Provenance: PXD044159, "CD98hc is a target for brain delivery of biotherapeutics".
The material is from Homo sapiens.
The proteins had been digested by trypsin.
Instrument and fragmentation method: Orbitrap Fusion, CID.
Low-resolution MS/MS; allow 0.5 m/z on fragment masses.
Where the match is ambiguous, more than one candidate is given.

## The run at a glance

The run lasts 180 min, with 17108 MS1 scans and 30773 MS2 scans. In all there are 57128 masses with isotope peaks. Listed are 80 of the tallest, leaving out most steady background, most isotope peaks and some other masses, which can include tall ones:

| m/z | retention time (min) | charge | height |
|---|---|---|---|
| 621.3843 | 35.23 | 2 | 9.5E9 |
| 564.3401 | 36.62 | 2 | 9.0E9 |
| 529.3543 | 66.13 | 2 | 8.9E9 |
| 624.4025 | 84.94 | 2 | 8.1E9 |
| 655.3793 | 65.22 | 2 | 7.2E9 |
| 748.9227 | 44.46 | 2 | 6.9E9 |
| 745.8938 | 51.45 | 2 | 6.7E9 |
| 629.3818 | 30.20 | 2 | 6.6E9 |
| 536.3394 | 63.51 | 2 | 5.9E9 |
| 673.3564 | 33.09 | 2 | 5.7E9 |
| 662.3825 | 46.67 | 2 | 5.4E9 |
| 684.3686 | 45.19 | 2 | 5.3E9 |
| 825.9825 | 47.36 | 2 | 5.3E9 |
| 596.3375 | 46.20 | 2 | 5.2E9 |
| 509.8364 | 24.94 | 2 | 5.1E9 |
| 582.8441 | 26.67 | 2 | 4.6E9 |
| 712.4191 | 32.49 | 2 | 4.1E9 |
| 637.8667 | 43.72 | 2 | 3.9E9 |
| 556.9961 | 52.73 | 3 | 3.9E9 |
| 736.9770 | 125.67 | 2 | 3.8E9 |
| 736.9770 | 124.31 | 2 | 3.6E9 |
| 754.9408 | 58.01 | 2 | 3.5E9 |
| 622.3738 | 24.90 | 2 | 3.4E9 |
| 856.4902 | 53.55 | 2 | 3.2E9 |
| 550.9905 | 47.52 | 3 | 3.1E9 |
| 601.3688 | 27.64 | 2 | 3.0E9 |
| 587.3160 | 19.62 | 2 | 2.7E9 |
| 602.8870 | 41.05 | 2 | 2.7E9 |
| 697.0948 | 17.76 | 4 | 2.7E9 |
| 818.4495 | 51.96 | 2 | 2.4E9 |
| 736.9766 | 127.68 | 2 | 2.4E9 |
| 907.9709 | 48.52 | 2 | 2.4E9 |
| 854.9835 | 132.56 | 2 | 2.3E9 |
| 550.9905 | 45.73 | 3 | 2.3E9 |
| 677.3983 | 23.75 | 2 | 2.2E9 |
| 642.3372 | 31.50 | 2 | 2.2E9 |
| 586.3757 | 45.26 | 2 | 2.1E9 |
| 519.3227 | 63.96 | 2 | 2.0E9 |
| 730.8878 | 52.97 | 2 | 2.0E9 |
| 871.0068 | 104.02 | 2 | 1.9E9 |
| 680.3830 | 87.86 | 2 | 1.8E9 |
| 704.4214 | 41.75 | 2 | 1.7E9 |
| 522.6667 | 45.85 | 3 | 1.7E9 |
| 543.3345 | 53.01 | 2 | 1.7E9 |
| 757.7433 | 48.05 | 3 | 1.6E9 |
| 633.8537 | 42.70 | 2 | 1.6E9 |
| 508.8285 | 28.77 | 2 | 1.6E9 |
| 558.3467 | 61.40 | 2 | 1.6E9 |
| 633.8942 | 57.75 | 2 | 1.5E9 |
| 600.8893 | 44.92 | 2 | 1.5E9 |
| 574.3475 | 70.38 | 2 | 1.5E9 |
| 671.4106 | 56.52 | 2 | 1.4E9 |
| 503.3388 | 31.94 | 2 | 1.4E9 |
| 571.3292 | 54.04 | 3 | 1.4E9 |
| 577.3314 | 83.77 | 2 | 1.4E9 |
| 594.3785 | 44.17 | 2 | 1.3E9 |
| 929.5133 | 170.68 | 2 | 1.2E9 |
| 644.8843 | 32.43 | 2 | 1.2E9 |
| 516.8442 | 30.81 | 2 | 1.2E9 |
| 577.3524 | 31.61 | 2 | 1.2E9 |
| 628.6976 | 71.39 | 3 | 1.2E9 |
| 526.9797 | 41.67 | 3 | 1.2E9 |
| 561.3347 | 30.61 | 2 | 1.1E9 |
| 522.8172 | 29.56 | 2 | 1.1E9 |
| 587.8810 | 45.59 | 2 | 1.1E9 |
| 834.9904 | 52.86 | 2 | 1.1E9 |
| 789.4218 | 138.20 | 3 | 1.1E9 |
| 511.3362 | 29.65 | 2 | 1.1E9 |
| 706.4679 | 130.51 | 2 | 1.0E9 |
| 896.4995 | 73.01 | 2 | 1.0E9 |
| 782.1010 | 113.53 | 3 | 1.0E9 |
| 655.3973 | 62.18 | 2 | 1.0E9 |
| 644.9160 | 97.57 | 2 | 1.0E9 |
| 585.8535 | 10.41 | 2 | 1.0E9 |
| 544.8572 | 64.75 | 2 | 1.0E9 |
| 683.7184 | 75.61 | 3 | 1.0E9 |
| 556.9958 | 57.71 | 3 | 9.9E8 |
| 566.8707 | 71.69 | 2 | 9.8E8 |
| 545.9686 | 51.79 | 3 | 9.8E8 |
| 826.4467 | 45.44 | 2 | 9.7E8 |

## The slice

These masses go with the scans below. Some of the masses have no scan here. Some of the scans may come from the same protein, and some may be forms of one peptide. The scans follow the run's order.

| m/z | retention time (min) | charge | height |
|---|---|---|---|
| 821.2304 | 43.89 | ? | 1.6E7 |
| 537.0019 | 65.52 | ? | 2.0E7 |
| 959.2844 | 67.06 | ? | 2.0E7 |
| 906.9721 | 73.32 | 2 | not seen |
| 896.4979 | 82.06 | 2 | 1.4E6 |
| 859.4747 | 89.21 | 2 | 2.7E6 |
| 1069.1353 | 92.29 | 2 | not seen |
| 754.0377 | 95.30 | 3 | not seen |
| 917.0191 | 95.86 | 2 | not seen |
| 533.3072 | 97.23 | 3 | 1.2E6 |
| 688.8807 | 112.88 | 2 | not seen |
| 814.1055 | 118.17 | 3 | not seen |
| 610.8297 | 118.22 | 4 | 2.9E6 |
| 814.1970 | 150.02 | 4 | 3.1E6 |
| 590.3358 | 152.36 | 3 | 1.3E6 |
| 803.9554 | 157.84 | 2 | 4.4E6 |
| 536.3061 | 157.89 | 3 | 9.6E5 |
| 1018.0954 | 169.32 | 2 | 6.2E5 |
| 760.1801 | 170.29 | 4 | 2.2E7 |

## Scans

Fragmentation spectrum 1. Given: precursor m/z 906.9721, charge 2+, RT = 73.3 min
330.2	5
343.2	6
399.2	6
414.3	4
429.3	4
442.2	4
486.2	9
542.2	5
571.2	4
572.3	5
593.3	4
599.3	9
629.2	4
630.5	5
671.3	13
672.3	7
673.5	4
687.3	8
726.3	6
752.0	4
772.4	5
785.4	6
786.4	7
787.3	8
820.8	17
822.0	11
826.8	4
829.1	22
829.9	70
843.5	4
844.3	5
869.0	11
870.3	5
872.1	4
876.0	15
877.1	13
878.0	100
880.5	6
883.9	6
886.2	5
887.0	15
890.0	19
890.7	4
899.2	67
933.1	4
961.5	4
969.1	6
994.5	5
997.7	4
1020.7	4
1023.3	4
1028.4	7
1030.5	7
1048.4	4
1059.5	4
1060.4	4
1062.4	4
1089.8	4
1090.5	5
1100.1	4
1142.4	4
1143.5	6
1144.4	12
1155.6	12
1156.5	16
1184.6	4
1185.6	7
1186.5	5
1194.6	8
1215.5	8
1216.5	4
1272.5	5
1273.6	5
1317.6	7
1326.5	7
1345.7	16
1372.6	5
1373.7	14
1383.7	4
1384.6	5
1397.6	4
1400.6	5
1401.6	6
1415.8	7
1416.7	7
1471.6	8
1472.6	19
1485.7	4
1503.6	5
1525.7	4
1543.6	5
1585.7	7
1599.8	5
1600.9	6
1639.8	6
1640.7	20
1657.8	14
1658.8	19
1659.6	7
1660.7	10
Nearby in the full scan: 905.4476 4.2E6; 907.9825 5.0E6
Annotated peaks: 399.2: y3+, 629.2: y5+, 486.2: y8++, 1142.4: y10+, 343.2: b1+, 414.3: b2+, 671.3: b4+, 1184.6: b9+, 1397.6: b11-NH3+, 672.3: b4+ isotope
Hits:
#1 [+229.1629]-LAQENGWGVMVSHR - 90%

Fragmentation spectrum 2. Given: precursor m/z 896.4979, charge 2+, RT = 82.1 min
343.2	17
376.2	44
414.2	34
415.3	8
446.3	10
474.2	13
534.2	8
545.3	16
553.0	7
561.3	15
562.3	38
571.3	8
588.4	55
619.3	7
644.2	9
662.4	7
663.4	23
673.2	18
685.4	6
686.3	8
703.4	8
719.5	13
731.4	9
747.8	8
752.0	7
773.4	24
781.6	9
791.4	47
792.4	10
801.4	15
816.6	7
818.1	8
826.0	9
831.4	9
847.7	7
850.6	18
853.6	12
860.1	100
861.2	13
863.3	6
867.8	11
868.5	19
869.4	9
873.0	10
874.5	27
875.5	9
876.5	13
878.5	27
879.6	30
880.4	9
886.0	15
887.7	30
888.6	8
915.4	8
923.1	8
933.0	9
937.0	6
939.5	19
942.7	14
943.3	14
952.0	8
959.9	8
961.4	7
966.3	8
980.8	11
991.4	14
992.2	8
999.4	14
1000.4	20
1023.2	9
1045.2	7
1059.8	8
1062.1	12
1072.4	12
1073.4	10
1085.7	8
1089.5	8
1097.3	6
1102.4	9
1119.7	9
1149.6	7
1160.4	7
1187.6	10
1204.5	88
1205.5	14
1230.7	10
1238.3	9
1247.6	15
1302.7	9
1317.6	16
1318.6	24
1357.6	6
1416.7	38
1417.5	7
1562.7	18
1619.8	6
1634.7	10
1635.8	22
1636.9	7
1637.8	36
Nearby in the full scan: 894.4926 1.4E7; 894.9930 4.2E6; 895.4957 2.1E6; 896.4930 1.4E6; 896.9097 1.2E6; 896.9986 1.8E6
Annotated peaks: 376.2: y1+, 588.4: y3+, 703.4: y4+, 831.4: y5+, 991.4: y6+, 1119.7: y7+, 1247.6: y8+, 1318.6: y9+, 474.2: b2+, 545.3: b3+, 673.2: b4+, 801.4: b5+, 961.4: b6+, 1089.5: b7+, 1204.5: b8+, 1317.6: b9+, 1416.7: b10+, 571.3: y3-NH3+, 685.4: y4-H2O+, 686.3: y4-NH3+, 943.3: b6-H2O+, 446.3: a2+, 773.4: a5+, 887.7: p-H2O++, 1205.5: b8+ isotope, 1417.5: b10+ isotope
Hits:
#1 [+229.1629]-PFAQQC[+57.0215]QDLVK[+229.1629] - 99%

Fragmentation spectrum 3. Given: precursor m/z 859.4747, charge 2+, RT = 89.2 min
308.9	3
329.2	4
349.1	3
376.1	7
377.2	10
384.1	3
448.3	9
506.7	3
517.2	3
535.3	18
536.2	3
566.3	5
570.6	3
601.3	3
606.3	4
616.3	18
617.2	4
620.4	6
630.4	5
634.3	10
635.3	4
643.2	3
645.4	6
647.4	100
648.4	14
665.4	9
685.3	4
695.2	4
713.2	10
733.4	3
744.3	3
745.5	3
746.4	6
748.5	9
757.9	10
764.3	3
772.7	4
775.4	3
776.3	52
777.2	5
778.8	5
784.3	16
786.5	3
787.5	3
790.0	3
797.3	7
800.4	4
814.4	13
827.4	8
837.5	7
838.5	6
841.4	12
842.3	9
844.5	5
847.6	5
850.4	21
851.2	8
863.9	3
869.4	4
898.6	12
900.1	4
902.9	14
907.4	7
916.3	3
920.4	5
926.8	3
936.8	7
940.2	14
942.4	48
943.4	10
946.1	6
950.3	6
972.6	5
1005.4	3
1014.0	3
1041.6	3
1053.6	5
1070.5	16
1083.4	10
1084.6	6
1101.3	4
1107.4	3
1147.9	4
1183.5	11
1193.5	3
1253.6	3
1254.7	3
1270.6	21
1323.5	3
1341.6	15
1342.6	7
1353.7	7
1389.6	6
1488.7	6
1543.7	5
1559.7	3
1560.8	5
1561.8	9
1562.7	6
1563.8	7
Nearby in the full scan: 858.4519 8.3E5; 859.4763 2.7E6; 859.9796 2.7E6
Annotated peaks: 746.4: y6+, 942.4: y8+, 1070.5: y9+, 1183.5: y10+, 1270.6: y11+, 1341.6: y12+, 377.2: b1+, 448.3: b2+, 535.3: b3+, 648.4: b4+, 776.3: b5+, 972.6: b7+, 1543.7: b12+, 827.4: y7-H2O+, 1253.6: y11-NH3+, 517.2: b3-H2O+, 1041.6: b8-H2O+, 349.1: a1+, 620.4: a4+, 748.5: a5+, 850.4: p-H2O++, 536.2: b3+ isotope, 777.2: b5+ isotope, 943.4: y8+ isotope, 1342.6: y12+ isotope
Hits:
#1 [+229.1629]-FASLQPVSNQIER - 99%

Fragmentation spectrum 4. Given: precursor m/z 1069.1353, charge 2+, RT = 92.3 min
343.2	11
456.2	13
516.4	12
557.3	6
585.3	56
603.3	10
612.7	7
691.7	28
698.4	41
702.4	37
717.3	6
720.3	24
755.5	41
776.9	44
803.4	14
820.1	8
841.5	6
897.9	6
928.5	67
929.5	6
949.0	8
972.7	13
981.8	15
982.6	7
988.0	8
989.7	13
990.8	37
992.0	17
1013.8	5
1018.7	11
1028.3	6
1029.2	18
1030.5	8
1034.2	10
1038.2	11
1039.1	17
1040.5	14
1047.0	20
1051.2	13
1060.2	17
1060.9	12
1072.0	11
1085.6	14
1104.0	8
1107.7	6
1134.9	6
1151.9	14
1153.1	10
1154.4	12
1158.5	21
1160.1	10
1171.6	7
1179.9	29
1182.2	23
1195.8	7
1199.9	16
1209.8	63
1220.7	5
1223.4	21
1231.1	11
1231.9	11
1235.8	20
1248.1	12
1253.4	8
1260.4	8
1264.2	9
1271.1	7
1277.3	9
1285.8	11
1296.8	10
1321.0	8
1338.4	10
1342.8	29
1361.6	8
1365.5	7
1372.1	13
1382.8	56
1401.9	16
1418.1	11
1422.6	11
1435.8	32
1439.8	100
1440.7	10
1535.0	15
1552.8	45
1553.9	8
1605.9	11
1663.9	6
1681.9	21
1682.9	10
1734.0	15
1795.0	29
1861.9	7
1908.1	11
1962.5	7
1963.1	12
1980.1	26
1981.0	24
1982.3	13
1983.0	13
Annotated peaks: 603.3: y5+, 702.4: y6+, 928.5: y8+, 1285.8: y9+, 1382.8: y10+, 1439.8: y11+, 720.3: y11++, 1552.8: y12+, 776.9: y12++, 1681.9: y13+, 841.5: y13++, 1795.0: y14+, 897.9: y14++, 343.2: b1+, 585.3: b3+, 698.4: b4+, 755.5: b5+, 1209.8: b7+, 1435.8: b9+, 1535.0: b10+, 1605.9: b11+, 1734.0: b12+, 1963.1: b14+, 1663.9: y13-H2O+, 557.3: a3+, 1060.2: p-H2O++, 929.5: y8+ isotope, 1440.7: y11+ isotope, 1553.9: y12+ isotope, 1682.9: y13+ isotope
Hits:
#1 [+229.1629]-LLELGPK[+229.1629]PEVAQQTR - 90%

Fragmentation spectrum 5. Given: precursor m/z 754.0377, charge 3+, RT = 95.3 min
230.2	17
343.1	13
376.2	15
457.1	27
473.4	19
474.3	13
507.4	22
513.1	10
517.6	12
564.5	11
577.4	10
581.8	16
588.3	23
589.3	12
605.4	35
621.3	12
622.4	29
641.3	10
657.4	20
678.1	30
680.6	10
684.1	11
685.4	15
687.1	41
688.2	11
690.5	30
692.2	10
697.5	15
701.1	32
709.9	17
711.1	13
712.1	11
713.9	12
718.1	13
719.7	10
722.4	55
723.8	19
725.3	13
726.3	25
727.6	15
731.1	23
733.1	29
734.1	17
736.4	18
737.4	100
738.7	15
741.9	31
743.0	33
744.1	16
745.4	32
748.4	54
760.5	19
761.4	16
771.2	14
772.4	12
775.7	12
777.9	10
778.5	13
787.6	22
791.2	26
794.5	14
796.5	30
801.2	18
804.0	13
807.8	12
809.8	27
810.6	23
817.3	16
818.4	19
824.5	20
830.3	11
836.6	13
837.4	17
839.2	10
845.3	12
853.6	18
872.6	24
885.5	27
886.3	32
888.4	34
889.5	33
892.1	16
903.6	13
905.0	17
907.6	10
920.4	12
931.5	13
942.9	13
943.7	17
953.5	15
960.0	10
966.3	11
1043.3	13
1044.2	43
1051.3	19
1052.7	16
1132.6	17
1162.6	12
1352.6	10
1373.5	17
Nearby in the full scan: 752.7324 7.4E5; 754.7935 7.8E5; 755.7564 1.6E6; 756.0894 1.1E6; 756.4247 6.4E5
Annotated peaks: 588.3: y5+, 1162.6: y9+, 581.8: y9++, 722.4: y12++, 657.4: b3+, 817.3: b4+, 872.6: b12++, 687.1: y11++ or b9++, 888.4: y7+ or b5+, 748.4: p-H2O+++
Hits:
#1 [+229.1629]-QWLC[+57.0215]APLC[+57.0215]NHYAINDR - 95%

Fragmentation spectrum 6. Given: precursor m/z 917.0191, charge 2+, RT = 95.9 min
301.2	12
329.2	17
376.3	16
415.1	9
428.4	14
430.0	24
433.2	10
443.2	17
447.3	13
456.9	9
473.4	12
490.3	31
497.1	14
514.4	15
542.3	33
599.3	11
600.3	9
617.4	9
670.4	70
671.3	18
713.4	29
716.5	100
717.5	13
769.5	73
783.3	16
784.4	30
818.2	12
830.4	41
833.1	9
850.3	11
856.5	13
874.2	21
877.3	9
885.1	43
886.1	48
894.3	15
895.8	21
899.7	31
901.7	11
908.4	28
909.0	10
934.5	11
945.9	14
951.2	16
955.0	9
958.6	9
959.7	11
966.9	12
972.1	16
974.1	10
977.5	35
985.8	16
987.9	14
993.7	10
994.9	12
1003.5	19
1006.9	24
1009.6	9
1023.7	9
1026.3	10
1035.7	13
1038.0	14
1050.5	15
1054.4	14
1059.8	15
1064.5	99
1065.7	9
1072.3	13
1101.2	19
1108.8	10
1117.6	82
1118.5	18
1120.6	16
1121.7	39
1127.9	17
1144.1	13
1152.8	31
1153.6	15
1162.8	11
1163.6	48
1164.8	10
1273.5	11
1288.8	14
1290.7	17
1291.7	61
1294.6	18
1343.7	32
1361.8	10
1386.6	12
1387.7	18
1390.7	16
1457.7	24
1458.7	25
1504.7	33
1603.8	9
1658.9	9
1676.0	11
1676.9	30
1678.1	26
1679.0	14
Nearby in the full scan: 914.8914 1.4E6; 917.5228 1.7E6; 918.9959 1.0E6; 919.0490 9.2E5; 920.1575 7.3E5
Annotated peaks: 376.3: y1+, 490.3: y2+, 716.5: y4+, 830.4: y5+, 977.5: y6+, 1064.5: y7+, 1163.6: y8+, 1291.7: y9+, 1390.7: y10+, 1504.7: y11+, 329.2: b1+, 443.2: b2+, 542.3: b3+, 670.4: b4+, 769.5: b5+, 856.5: b6+, 1003.5: b7+, 1117.6: b8+, 1343.7: b10+, 1457.7: b11+, 301.2: a1+, 514.4: a3+, 671.3: b4+ isotope, 717.5: y4+ isotope, 1118.5: b8+ isotope, 1164.8: y8+ isotope, 1458.7: b11+ isotope
Hits:
#1 [+229.1629]-VNVQVSFNPENK[+229.1629] - 99%

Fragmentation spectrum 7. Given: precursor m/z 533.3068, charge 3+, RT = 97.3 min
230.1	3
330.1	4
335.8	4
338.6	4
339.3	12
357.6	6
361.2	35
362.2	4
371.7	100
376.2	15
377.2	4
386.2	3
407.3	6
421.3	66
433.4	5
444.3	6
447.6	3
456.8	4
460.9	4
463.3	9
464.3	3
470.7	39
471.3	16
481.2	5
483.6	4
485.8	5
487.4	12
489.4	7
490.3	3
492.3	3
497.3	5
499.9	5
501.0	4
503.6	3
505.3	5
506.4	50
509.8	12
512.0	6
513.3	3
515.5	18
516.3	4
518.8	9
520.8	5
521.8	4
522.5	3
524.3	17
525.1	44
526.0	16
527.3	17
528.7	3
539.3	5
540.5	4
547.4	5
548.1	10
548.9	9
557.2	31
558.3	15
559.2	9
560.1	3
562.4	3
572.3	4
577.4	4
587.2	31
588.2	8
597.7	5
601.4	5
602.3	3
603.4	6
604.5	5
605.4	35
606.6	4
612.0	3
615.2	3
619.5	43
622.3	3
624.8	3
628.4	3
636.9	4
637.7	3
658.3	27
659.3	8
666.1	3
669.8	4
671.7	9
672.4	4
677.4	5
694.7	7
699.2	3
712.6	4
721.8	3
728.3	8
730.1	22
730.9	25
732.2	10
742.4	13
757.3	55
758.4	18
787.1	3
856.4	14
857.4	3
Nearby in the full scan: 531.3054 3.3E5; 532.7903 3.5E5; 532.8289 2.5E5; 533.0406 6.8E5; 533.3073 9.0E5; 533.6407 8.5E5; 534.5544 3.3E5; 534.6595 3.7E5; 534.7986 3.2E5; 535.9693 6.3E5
Annotated peaks: 361.2: y2+, 587.2: y4+, 658.3: y5+, 757.3: y6+, 856.4: y7+, 492.3: b2+, 605.4: b3+, 742.4: b4+, 371.7: b4++, 421.3: b5++, 470.7: b6++, 506.4: b7++, 619.5: b9++, 577.4: a3+, 527.3: p-H2O+++, 362.2: y2+ isotope, 588.2: y4+ isotope, 606.6: b3+ isotope, 659.3: y5+ isotope, 758.4: y6+ isotope, 857.4: y7+ isotope
Hits:
#1 [+229.1629]-YVLHVVAPEWR - 99%

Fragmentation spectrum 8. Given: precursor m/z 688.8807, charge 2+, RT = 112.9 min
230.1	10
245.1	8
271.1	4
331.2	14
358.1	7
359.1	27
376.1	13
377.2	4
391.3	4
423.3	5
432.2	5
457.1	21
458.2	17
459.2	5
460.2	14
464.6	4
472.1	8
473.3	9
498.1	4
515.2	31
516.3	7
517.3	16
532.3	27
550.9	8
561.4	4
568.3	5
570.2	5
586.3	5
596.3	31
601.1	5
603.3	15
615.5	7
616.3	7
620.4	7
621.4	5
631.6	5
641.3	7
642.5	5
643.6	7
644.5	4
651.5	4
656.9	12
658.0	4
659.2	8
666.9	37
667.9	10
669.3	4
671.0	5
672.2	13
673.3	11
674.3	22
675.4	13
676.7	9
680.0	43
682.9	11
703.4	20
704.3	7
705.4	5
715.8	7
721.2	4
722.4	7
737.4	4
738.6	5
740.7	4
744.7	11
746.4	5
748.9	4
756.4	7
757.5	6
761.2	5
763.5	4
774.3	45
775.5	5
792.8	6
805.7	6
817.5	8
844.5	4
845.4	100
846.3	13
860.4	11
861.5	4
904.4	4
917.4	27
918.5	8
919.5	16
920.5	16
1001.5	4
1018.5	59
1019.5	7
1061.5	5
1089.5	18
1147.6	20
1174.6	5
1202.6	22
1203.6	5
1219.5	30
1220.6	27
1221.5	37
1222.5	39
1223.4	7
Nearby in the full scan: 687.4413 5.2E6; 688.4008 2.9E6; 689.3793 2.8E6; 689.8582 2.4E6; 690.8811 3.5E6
Annotated peaks: 532.3: y4+, 603.3: y5+, 674.3: y6+, 860.4: y7+, 917.4: y8+, 1018.5: y9+, 359.1: b1+, 460.2: b2+, 517.3: b3+, 703.4: b4+, 774.3: b5+, 845.4: b6+, 1089.5: b8+, 1202.6: b9+, 271.1: y2-NH3+, 515.2: y4-NH3+, 586.3: y5-NH3+, 1001.5: y9-NH3+, 756.4: b5-H2O+, 331.2: a1+, 432.2: a2+, 746.4: a5+, 1061.5: a8+, 1174.6: a9+, 680.0: p-H2O++, 516.3: y4-NH3+ isotope, 704.3: b4+ isotope, 775.5: b5+ isotope, 846.3: b6+ isotope, 861.5: y7+ isotope, 918.5: y8+ isotope, 1019.5: y9+ isotope, 1203.6: b9+ isotope
Hits:
#1 [+229.1629]-ETGWAAPFLR - 99%

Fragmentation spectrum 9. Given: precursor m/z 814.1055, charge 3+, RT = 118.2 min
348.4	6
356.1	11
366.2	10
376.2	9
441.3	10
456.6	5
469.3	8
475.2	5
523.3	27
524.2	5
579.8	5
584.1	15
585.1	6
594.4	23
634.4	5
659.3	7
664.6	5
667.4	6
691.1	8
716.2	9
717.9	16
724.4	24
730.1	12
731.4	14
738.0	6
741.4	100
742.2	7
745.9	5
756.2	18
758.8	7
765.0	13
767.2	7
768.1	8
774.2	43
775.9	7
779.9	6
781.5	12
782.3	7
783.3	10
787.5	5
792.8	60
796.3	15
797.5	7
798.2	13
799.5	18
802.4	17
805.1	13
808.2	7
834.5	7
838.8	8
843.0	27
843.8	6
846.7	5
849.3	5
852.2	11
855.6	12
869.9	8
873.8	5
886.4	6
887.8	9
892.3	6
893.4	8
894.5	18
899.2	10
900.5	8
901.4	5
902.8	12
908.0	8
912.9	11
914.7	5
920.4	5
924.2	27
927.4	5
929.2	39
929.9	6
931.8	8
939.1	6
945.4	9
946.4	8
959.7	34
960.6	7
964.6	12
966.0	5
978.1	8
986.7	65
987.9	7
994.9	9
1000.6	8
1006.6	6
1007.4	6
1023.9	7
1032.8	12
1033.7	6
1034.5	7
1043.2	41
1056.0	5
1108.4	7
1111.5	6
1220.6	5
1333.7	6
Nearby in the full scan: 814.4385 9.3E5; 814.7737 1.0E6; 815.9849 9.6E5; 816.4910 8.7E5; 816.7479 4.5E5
Annotated peaks: 376.2: y1+, 523.3: y2+, 594.4: y3+, 731.4: y4+, 366.2: y4++, 894.5: y5+, 717.9: y10++, 843.0: y12++, 900.5: y13++, 929.2: y14++, 986.7: y15++, 1043.2: y16++, 741.4: y17+++, 356.1: b3+, 469.3: b4+, 756.2: b7+, 893.4: b8+, 1006.6: b9+, 724.4: b13++, 855.6: b15++, 924.2: b16++, 959.7: b17++, 765.0: b14-H2O++ or y18+++, 774.2: b14++ or y11++, 524.2: y2+ isotope
Hits:
#1 FAHIDGDHLTLLNVYHAFK[+229.1629] - 99%

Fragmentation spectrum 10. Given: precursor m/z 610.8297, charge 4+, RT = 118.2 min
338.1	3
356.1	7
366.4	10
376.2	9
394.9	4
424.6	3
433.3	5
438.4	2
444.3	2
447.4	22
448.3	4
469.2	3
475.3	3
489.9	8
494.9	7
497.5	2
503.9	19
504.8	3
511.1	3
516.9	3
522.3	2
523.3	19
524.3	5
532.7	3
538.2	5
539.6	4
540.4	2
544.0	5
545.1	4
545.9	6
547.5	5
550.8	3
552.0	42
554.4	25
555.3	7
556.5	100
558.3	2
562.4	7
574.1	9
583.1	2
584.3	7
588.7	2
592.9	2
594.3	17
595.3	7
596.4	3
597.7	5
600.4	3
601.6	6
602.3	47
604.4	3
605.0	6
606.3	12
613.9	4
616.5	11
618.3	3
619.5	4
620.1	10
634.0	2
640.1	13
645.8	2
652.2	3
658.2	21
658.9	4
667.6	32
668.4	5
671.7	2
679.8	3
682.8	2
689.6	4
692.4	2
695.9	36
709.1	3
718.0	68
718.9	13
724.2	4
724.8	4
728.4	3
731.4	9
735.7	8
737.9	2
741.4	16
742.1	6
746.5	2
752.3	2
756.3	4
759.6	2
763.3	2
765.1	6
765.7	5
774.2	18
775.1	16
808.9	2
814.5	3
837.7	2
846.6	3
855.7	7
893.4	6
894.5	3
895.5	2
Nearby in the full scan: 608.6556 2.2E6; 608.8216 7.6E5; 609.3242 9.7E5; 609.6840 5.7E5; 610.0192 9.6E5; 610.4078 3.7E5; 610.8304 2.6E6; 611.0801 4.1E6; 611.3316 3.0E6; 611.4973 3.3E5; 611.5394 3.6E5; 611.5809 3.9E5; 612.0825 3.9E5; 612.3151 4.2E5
The same neutral mass as scan 9, at another charge and at about the same time. Shared peaks include scan 9's b7+, b8+, y1+, y2+, y3+, y4+, y4++ and y10++.
Annotated peaks: 376.2: y1+, 523.3: y2+, 594.3: y3+, 731.4: y4+, 366.4: y4++, 718.0: y10++, 695.9: y16+++, 356.1: b3+, 469.2: b4+, 584.3: b5+, 756.3: b7+, 893.4: b8+, 447.4: b8++, 503.9: b9++, 774.2: b14++, 616.5: b16+++, 640.1: b17+++, 554.4: b10++ or y7++, 658.2: y15+++ or b12-H2O++, 667.6: y9++ or b12++, 606.3: p-H2O++++, 524.3: y2+ isotope, 595.3: y3+ isotope
Hits:
#1 FAHIDGDHLTLLNVYHAFK[+229.1629] - 99%

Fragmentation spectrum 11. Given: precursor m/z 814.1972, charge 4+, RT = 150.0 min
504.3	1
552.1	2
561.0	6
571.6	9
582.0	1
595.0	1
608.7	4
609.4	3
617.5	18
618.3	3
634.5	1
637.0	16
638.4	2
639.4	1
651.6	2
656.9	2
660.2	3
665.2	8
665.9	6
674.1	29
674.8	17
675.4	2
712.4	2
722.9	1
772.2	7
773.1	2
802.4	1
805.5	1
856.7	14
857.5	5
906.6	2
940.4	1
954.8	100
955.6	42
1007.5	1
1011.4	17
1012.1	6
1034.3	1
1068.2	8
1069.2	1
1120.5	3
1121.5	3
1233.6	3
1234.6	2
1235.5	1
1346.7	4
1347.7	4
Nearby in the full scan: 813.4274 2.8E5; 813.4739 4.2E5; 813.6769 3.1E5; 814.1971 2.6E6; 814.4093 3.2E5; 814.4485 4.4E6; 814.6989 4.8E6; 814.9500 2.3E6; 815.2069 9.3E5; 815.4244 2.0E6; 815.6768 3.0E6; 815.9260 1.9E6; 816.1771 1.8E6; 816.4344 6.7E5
Annotated peaks: 856.7: y15++, 571.6: y15+++, 954.8: y17++, 637.0: y17+++, 1011.4: y18++, 674.8: y18+++, 1120.5: b11+, 561.0: b11++, 1233.6: b12+, 617.5: b12++, 1346.7: b13+, 674.1: b13++, 1121.5: b11+ isotope, 1234.6: b12+ isotope, 1347.7: b13+ isotope
Hits:
#1 HIAQLAGNSDLILPVPAFNVINGGSHAGNK[+229.1629] - 90%

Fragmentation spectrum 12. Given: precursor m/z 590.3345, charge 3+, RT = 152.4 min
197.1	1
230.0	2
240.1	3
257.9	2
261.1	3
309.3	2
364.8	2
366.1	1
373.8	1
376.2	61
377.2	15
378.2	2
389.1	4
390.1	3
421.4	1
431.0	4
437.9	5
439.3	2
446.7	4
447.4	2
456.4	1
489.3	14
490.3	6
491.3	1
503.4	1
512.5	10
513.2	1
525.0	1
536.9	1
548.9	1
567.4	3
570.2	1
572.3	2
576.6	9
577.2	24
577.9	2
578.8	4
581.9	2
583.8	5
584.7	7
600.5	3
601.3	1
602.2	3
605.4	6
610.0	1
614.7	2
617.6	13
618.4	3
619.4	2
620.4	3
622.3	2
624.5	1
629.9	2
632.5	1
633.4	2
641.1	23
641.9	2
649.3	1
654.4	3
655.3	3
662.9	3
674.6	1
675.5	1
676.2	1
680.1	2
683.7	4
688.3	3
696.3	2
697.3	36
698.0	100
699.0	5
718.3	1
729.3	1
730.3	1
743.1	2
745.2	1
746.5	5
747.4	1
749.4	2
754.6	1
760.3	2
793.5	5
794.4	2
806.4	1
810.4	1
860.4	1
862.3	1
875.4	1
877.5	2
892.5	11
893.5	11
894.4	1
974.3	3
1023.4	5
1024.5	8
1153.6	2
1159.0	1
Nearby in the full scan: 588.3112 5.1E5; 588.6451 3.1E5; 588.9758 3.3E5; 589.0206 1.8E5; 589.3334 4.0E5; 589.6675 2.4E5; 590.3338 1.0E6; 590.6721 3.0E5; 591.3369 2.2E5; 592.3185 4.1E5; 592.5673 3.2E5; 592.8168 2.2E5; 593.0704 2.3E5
Annotated peaks: 376.2: y1+, 617.6: y3+, 746.5: y4+, 439.3: y5++, 605.4: b3+, 793.5: b5+, 892.5: b6+, 446.7: b6++, 512.5: b7++, 576.6: b8++, 641.1: b9++, 697.3: b10++, 688.3: b10-H2O++, 489.3: y2+ or y6++, 377.2: y1+ isotope, 747.4: y4+ isotope, 794.4: b5+ isotope
Hits:
#1 [+229.1629]-EFVSTVMEQLK[+229.1629] - 99%

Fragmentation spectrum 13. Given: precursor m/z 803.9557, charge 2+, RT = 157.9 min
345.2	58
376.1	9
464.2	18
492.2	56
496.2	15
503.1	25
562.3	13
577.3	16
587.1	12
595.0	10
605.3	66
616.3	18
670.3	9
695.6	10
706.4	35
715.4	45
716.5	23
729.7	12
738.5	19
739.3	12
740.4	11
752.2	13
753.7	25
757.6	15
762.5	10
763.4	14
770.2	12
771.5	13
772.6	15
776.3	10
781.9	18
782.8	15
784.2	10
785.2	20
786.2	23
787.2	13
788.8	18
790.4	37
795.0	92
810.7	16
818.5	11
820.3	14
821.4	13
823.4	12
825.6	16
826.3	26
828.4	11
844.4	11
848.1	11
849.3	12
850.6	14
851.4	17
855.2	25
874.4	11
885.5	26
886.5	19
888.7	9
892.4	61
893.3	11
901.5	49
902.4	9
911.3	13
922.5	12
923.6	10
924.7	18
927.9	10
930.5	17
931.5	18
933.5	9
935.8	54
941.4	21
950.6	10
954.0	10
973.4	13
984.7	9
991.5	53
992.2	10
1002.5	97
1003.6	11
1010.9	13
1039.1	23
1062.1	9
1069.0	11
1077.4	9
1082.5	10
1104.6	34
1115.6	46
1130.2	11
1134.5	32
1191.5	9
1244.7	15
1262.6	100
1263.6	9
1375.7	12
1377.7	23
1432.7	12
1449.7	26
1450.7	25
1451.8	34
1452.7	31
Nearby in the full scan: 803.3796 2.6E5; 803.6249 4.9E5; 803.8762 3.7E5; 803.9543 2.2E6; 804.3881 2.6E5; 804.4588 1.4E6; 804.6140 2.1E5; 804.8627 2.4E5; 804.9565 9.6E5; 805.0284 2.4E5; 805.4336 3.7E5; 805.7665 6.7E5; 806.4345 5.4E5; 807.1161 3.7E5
Annotated peaks: 616.3: y6+, 715.4: y7+, 844.4: y8+, 901.5: y9+, 1002.5: y10+, 1115.6: y11+, 1262.6: y12+, 492.2: b2+, 605.3: b3+, 706.4: b4+, 763.4: b5+, 892.4: b6+, 991.5: b7+, 1104.6: b8+, 1191.5: b9+, 1375.7: b11+, 1432.7: b12+, 874.4: b6-H2O+, 973.4: b7-H2O+, 464.2: a2+, 577.3: a3+, 345.2: y3+ or b1+, 1244.7: b10-H2O+ or y12-H2O+, 795.0: p-H2O++, 716.5: y7+ isotope, 893.3: b6+ isotope, 902.4: y9+ isotope, 1003.6: y10+ isotope, 1263.6: y12+ isotope
Hits:
#1 [+229.1629]-DFITGEVISALGR - 99%

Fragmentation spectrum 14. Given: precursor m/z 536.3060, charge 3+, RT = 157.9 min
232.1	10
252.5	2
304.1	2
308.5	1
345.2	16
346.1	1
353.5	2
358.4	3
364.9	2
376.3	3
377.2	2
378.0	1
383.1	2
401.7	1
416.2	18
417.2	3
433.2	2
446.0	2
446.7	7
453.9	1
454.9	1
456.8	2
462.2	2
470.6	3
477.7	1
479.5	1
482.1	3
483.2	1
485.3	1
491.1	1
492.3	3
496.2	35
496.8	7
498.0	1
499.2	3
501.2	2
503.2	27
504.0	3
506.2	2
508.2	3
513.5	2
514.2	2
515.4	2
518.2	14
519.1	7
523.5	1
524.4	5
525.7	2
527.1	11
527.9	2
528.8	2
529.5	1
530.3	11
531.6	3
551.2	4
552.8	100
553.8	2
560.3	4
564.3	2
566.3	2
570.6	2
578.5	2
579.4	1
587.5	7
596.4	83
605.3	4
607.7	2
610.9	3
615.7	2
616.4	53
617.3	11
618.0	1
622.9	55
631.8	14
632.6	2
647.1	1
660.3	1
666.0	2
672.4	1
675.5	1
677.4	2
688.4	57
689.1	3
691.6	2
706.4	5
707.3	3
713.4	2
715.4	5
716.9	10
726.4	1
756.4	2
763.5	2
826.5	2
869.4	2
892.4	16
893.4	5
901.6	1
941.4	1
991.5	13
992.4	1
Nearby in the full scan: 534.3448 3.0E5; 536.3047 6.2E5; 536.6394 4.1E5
Same neutral mass as scan 13, at another charge and at about the same time. The peaks in common include scan 13's b2+, b3+, b4+, b5+, b6+, b7+, y6+ and y7+.
Annotated peaks: 232.1: y2+, 416.2: y4+, 503.2: y5+, 616.4: y6+, 715.4: y7+, 492.3: b2+, 605.3: b3+, 706.4: b4+, 763.5: b5+, 892.4: b6+, 446.7: b6++, 991.5: b7+, 496.2: b7++, 552.8: b8++, 596.4: b9++, 688.4: b11++, 716.9: b12++, 345.2: y3+ or b1+, 622.9: b10-H2O++ or y12-H2O++, 631.8: y12++ or b10++, 530.3: p-H2O+++, 417.2: y4+ isotope, 617.3: y6+ isotope, 707.3: b4+ isotope, 893.4: b6+ isotope, 992.4: b7+ isotope
Hits:
#1 [+229.1629]-DFITGEVISALGR - 99%

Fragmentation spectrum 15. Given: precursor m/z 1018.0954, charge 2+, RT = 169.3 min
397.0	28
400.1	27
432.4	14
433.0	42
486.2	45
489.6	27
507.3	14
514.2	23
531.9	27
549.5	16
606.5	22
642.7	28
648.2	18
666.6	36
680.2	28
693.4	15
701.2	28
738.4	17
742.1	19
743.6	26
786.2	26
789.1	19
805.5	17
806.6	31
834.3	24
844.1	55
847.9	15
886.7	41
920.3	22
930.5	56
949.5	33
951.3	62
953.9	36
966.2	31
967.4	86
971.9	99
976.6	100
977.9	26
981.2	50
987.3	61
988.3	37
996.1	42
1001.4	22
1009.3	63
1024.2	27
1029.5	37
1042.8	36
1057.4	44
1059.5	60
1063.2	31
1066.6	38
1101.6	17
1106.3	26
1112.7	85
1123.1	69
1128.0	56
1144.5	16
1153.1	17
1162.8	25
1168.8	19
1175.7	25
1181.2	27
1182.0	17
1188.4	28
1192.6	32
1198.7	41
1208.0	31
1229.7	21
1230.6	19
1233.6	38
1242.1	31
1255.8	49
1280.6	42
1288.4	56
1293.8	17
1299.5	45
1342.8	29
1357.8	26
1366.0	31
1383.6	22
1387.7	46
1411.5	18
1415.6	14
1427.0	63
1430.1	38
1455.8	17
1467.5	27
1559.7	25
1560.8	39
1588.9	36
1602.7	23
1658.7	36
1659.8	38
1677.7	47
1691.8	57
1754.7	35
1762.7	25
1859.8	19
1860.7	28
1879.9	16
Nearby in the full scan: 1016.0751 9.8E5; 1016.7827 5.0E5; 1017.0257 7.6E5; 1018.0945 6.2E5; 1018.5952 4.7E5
Annotated peaks: 433.0: y2+, 693.4: y4+, 806.6: y5+, 976.6: y7+, 1192.6: y9+, 1293.8: y10+, 514.2: b3+, 930.5: b7+, 1059.5: b8+, 1229.7: b10+, 1342.8: b11+, 1455.8: b12+, 1602.7: b13+, 1175.7: y9-NH3+, 486.2: a3+, 1009.3: p-H2O++, 1230.6: b10+ isotope
Hits:
#1 [+229.1629]-VQGLDTSEGLLLFGK[+229.1629] - 99%

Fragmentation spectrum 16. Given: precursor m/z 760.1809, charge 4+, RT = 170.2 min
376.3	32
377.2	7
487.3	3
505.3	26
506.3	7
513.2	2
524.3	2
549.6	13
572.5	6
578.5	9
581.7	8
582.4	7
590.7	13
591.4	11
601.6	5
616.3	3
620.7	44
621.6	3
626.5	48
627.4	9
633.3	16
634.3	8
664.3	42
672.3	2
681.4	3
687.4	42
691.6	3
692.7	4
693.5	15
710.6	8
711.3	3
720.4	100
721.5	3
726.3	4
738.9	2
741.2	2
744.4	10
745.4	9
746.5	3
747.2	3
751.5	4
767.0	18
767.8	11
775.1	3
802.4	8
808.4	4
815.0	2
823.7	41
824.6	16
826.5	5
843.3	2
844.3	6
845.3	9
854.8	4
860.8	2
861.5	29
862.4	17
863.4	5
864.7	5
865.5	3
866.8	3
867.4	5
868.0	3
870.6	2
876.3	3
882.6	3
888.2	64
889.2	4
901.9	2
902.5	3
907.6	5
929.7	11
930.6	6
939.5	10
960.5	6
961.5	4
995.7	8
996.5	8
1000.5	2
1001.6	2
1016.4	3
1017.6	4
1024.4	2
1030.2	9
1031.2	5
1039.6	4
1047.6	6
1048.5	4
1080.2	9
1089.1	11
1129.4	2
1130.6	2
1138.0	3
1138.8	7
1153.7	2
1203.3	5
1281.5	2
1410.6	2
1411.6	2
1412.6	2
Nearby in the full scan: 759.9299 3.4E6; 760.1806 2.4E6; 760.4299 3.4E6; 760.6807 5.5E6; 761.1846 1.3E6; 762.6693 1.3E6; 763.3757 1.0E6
Annotated peaks: 376.3: y1+, 505.3: y2+, 633.3: y3+, 861.5: y5+, 960.5: y6+, 1047.6: y7+, 845.3: y14++, 590.7: b9++, 626.5: b10++, 710.6: b12++, 767.0: b13++, 823.7: b14++, 939.5: b17++, 995.7: b18++, 1089.1: b20++, 1030.2: b19-H2O++, 377.2: y1+ isotope, 506.3: y2+ isotope, 862.4: y5+ isotope, 961.5: y6+ isotope, 1048.5: y7+ isotope
Hits:
#1 [+229.1629]-AVDHINSTIAPALISSGLSVVEQEK[+229.1629] via the M+1 peak - 80%
#2 something unlisted - 20%

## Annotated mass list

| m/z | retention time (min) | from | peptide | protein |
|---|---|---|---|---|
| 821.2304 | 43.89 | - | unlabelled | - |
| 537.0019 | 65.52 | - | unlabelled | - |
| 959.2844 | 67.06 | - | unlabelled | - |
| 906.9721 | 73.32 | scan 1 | [+229.1629]-LAQENGWGVMVSHR | ENO2 |
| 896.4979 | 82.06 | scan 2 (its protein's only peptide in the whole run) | [+229.1629]-PFAQQC[+57.0215]QDLVK[+229.1629] | SMPD4 (rests on one peptide) |
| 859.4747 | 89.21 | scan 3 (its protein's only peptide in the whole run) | [+229.1629]-FASLQPVSNQIER | CYLD (rests on one peptide) |
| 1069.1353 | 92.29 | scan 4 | [+229.1629]-LLELGPK[+229.1629]PEVAQQTR | COPA |
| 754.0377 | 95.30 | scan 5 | [+229.1629]-QWLC[+57.0215]APLC[+57.0215]NHYAINDR | MSH6 |
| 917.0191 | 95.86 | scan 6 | [+229.1629]-VNVQVSFNPENK[+229.1629] | PARP14 |
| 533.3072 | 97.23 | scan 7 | [+229.1629]-YVLHVVAPEWR | PARP14 |
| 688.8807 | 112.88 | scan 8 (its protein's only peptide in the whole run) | [+229.1629]-ETGWAAPFLR | SYP (rests on one peptide) |
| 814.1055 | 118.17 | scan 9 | FAHIDGDHLTLLNVYHAFK[+229.1629] | DHX15 |
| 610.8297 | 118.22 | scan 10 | FAHIDGDHLTLLNVYHAFK[+229.1629] | DHX15 |
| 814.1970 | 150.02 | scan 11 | HIAQLAGNSDLILPVPAFNVINGGSHAGNK[+229.1629] | ENO2 |
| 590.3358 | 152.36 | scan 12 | [+229.1629]-EFVSTVMEQLK[+229.1629] | ITGAM |
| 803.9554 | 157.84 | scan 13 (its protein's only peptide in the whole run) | [+229.1629]-DFITGEVISALGR | ABLIM3 (rests on one peptide) |
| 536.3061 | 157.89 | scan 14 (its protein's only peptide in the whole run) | [+229.1629]-DFITGEVISALGR | ABLIM3 (rests on one peptide) |
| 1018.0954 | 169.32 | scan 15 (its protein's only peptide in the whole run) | [+229.1629]-VQGLDTSEGLLLFGK[+229.1629] | WDFY3 (rests on one peptide) |
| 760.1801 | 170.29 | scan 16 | [+229.1629]-AVDHINSTIAPALISSGLSVVEQEK[+229.1629] via the M+1 peak (uncertain) | ENO2, if the peptide is right |

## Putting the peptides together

- Scans 1 and 11: 2 peptides of Gamma-enolase (ENO2, P09104). These scans cover residues 133-162 and 359-372 of its 434 residues. Scan 16 may belong here too.
- Scans 6 and 7: 2 peptides of Protein mono-ADP-ribosyltransferase PARP14 (PARP14, Q460N5). These scans cover residues 700-711 and 1088-1098 of its 1801 residues.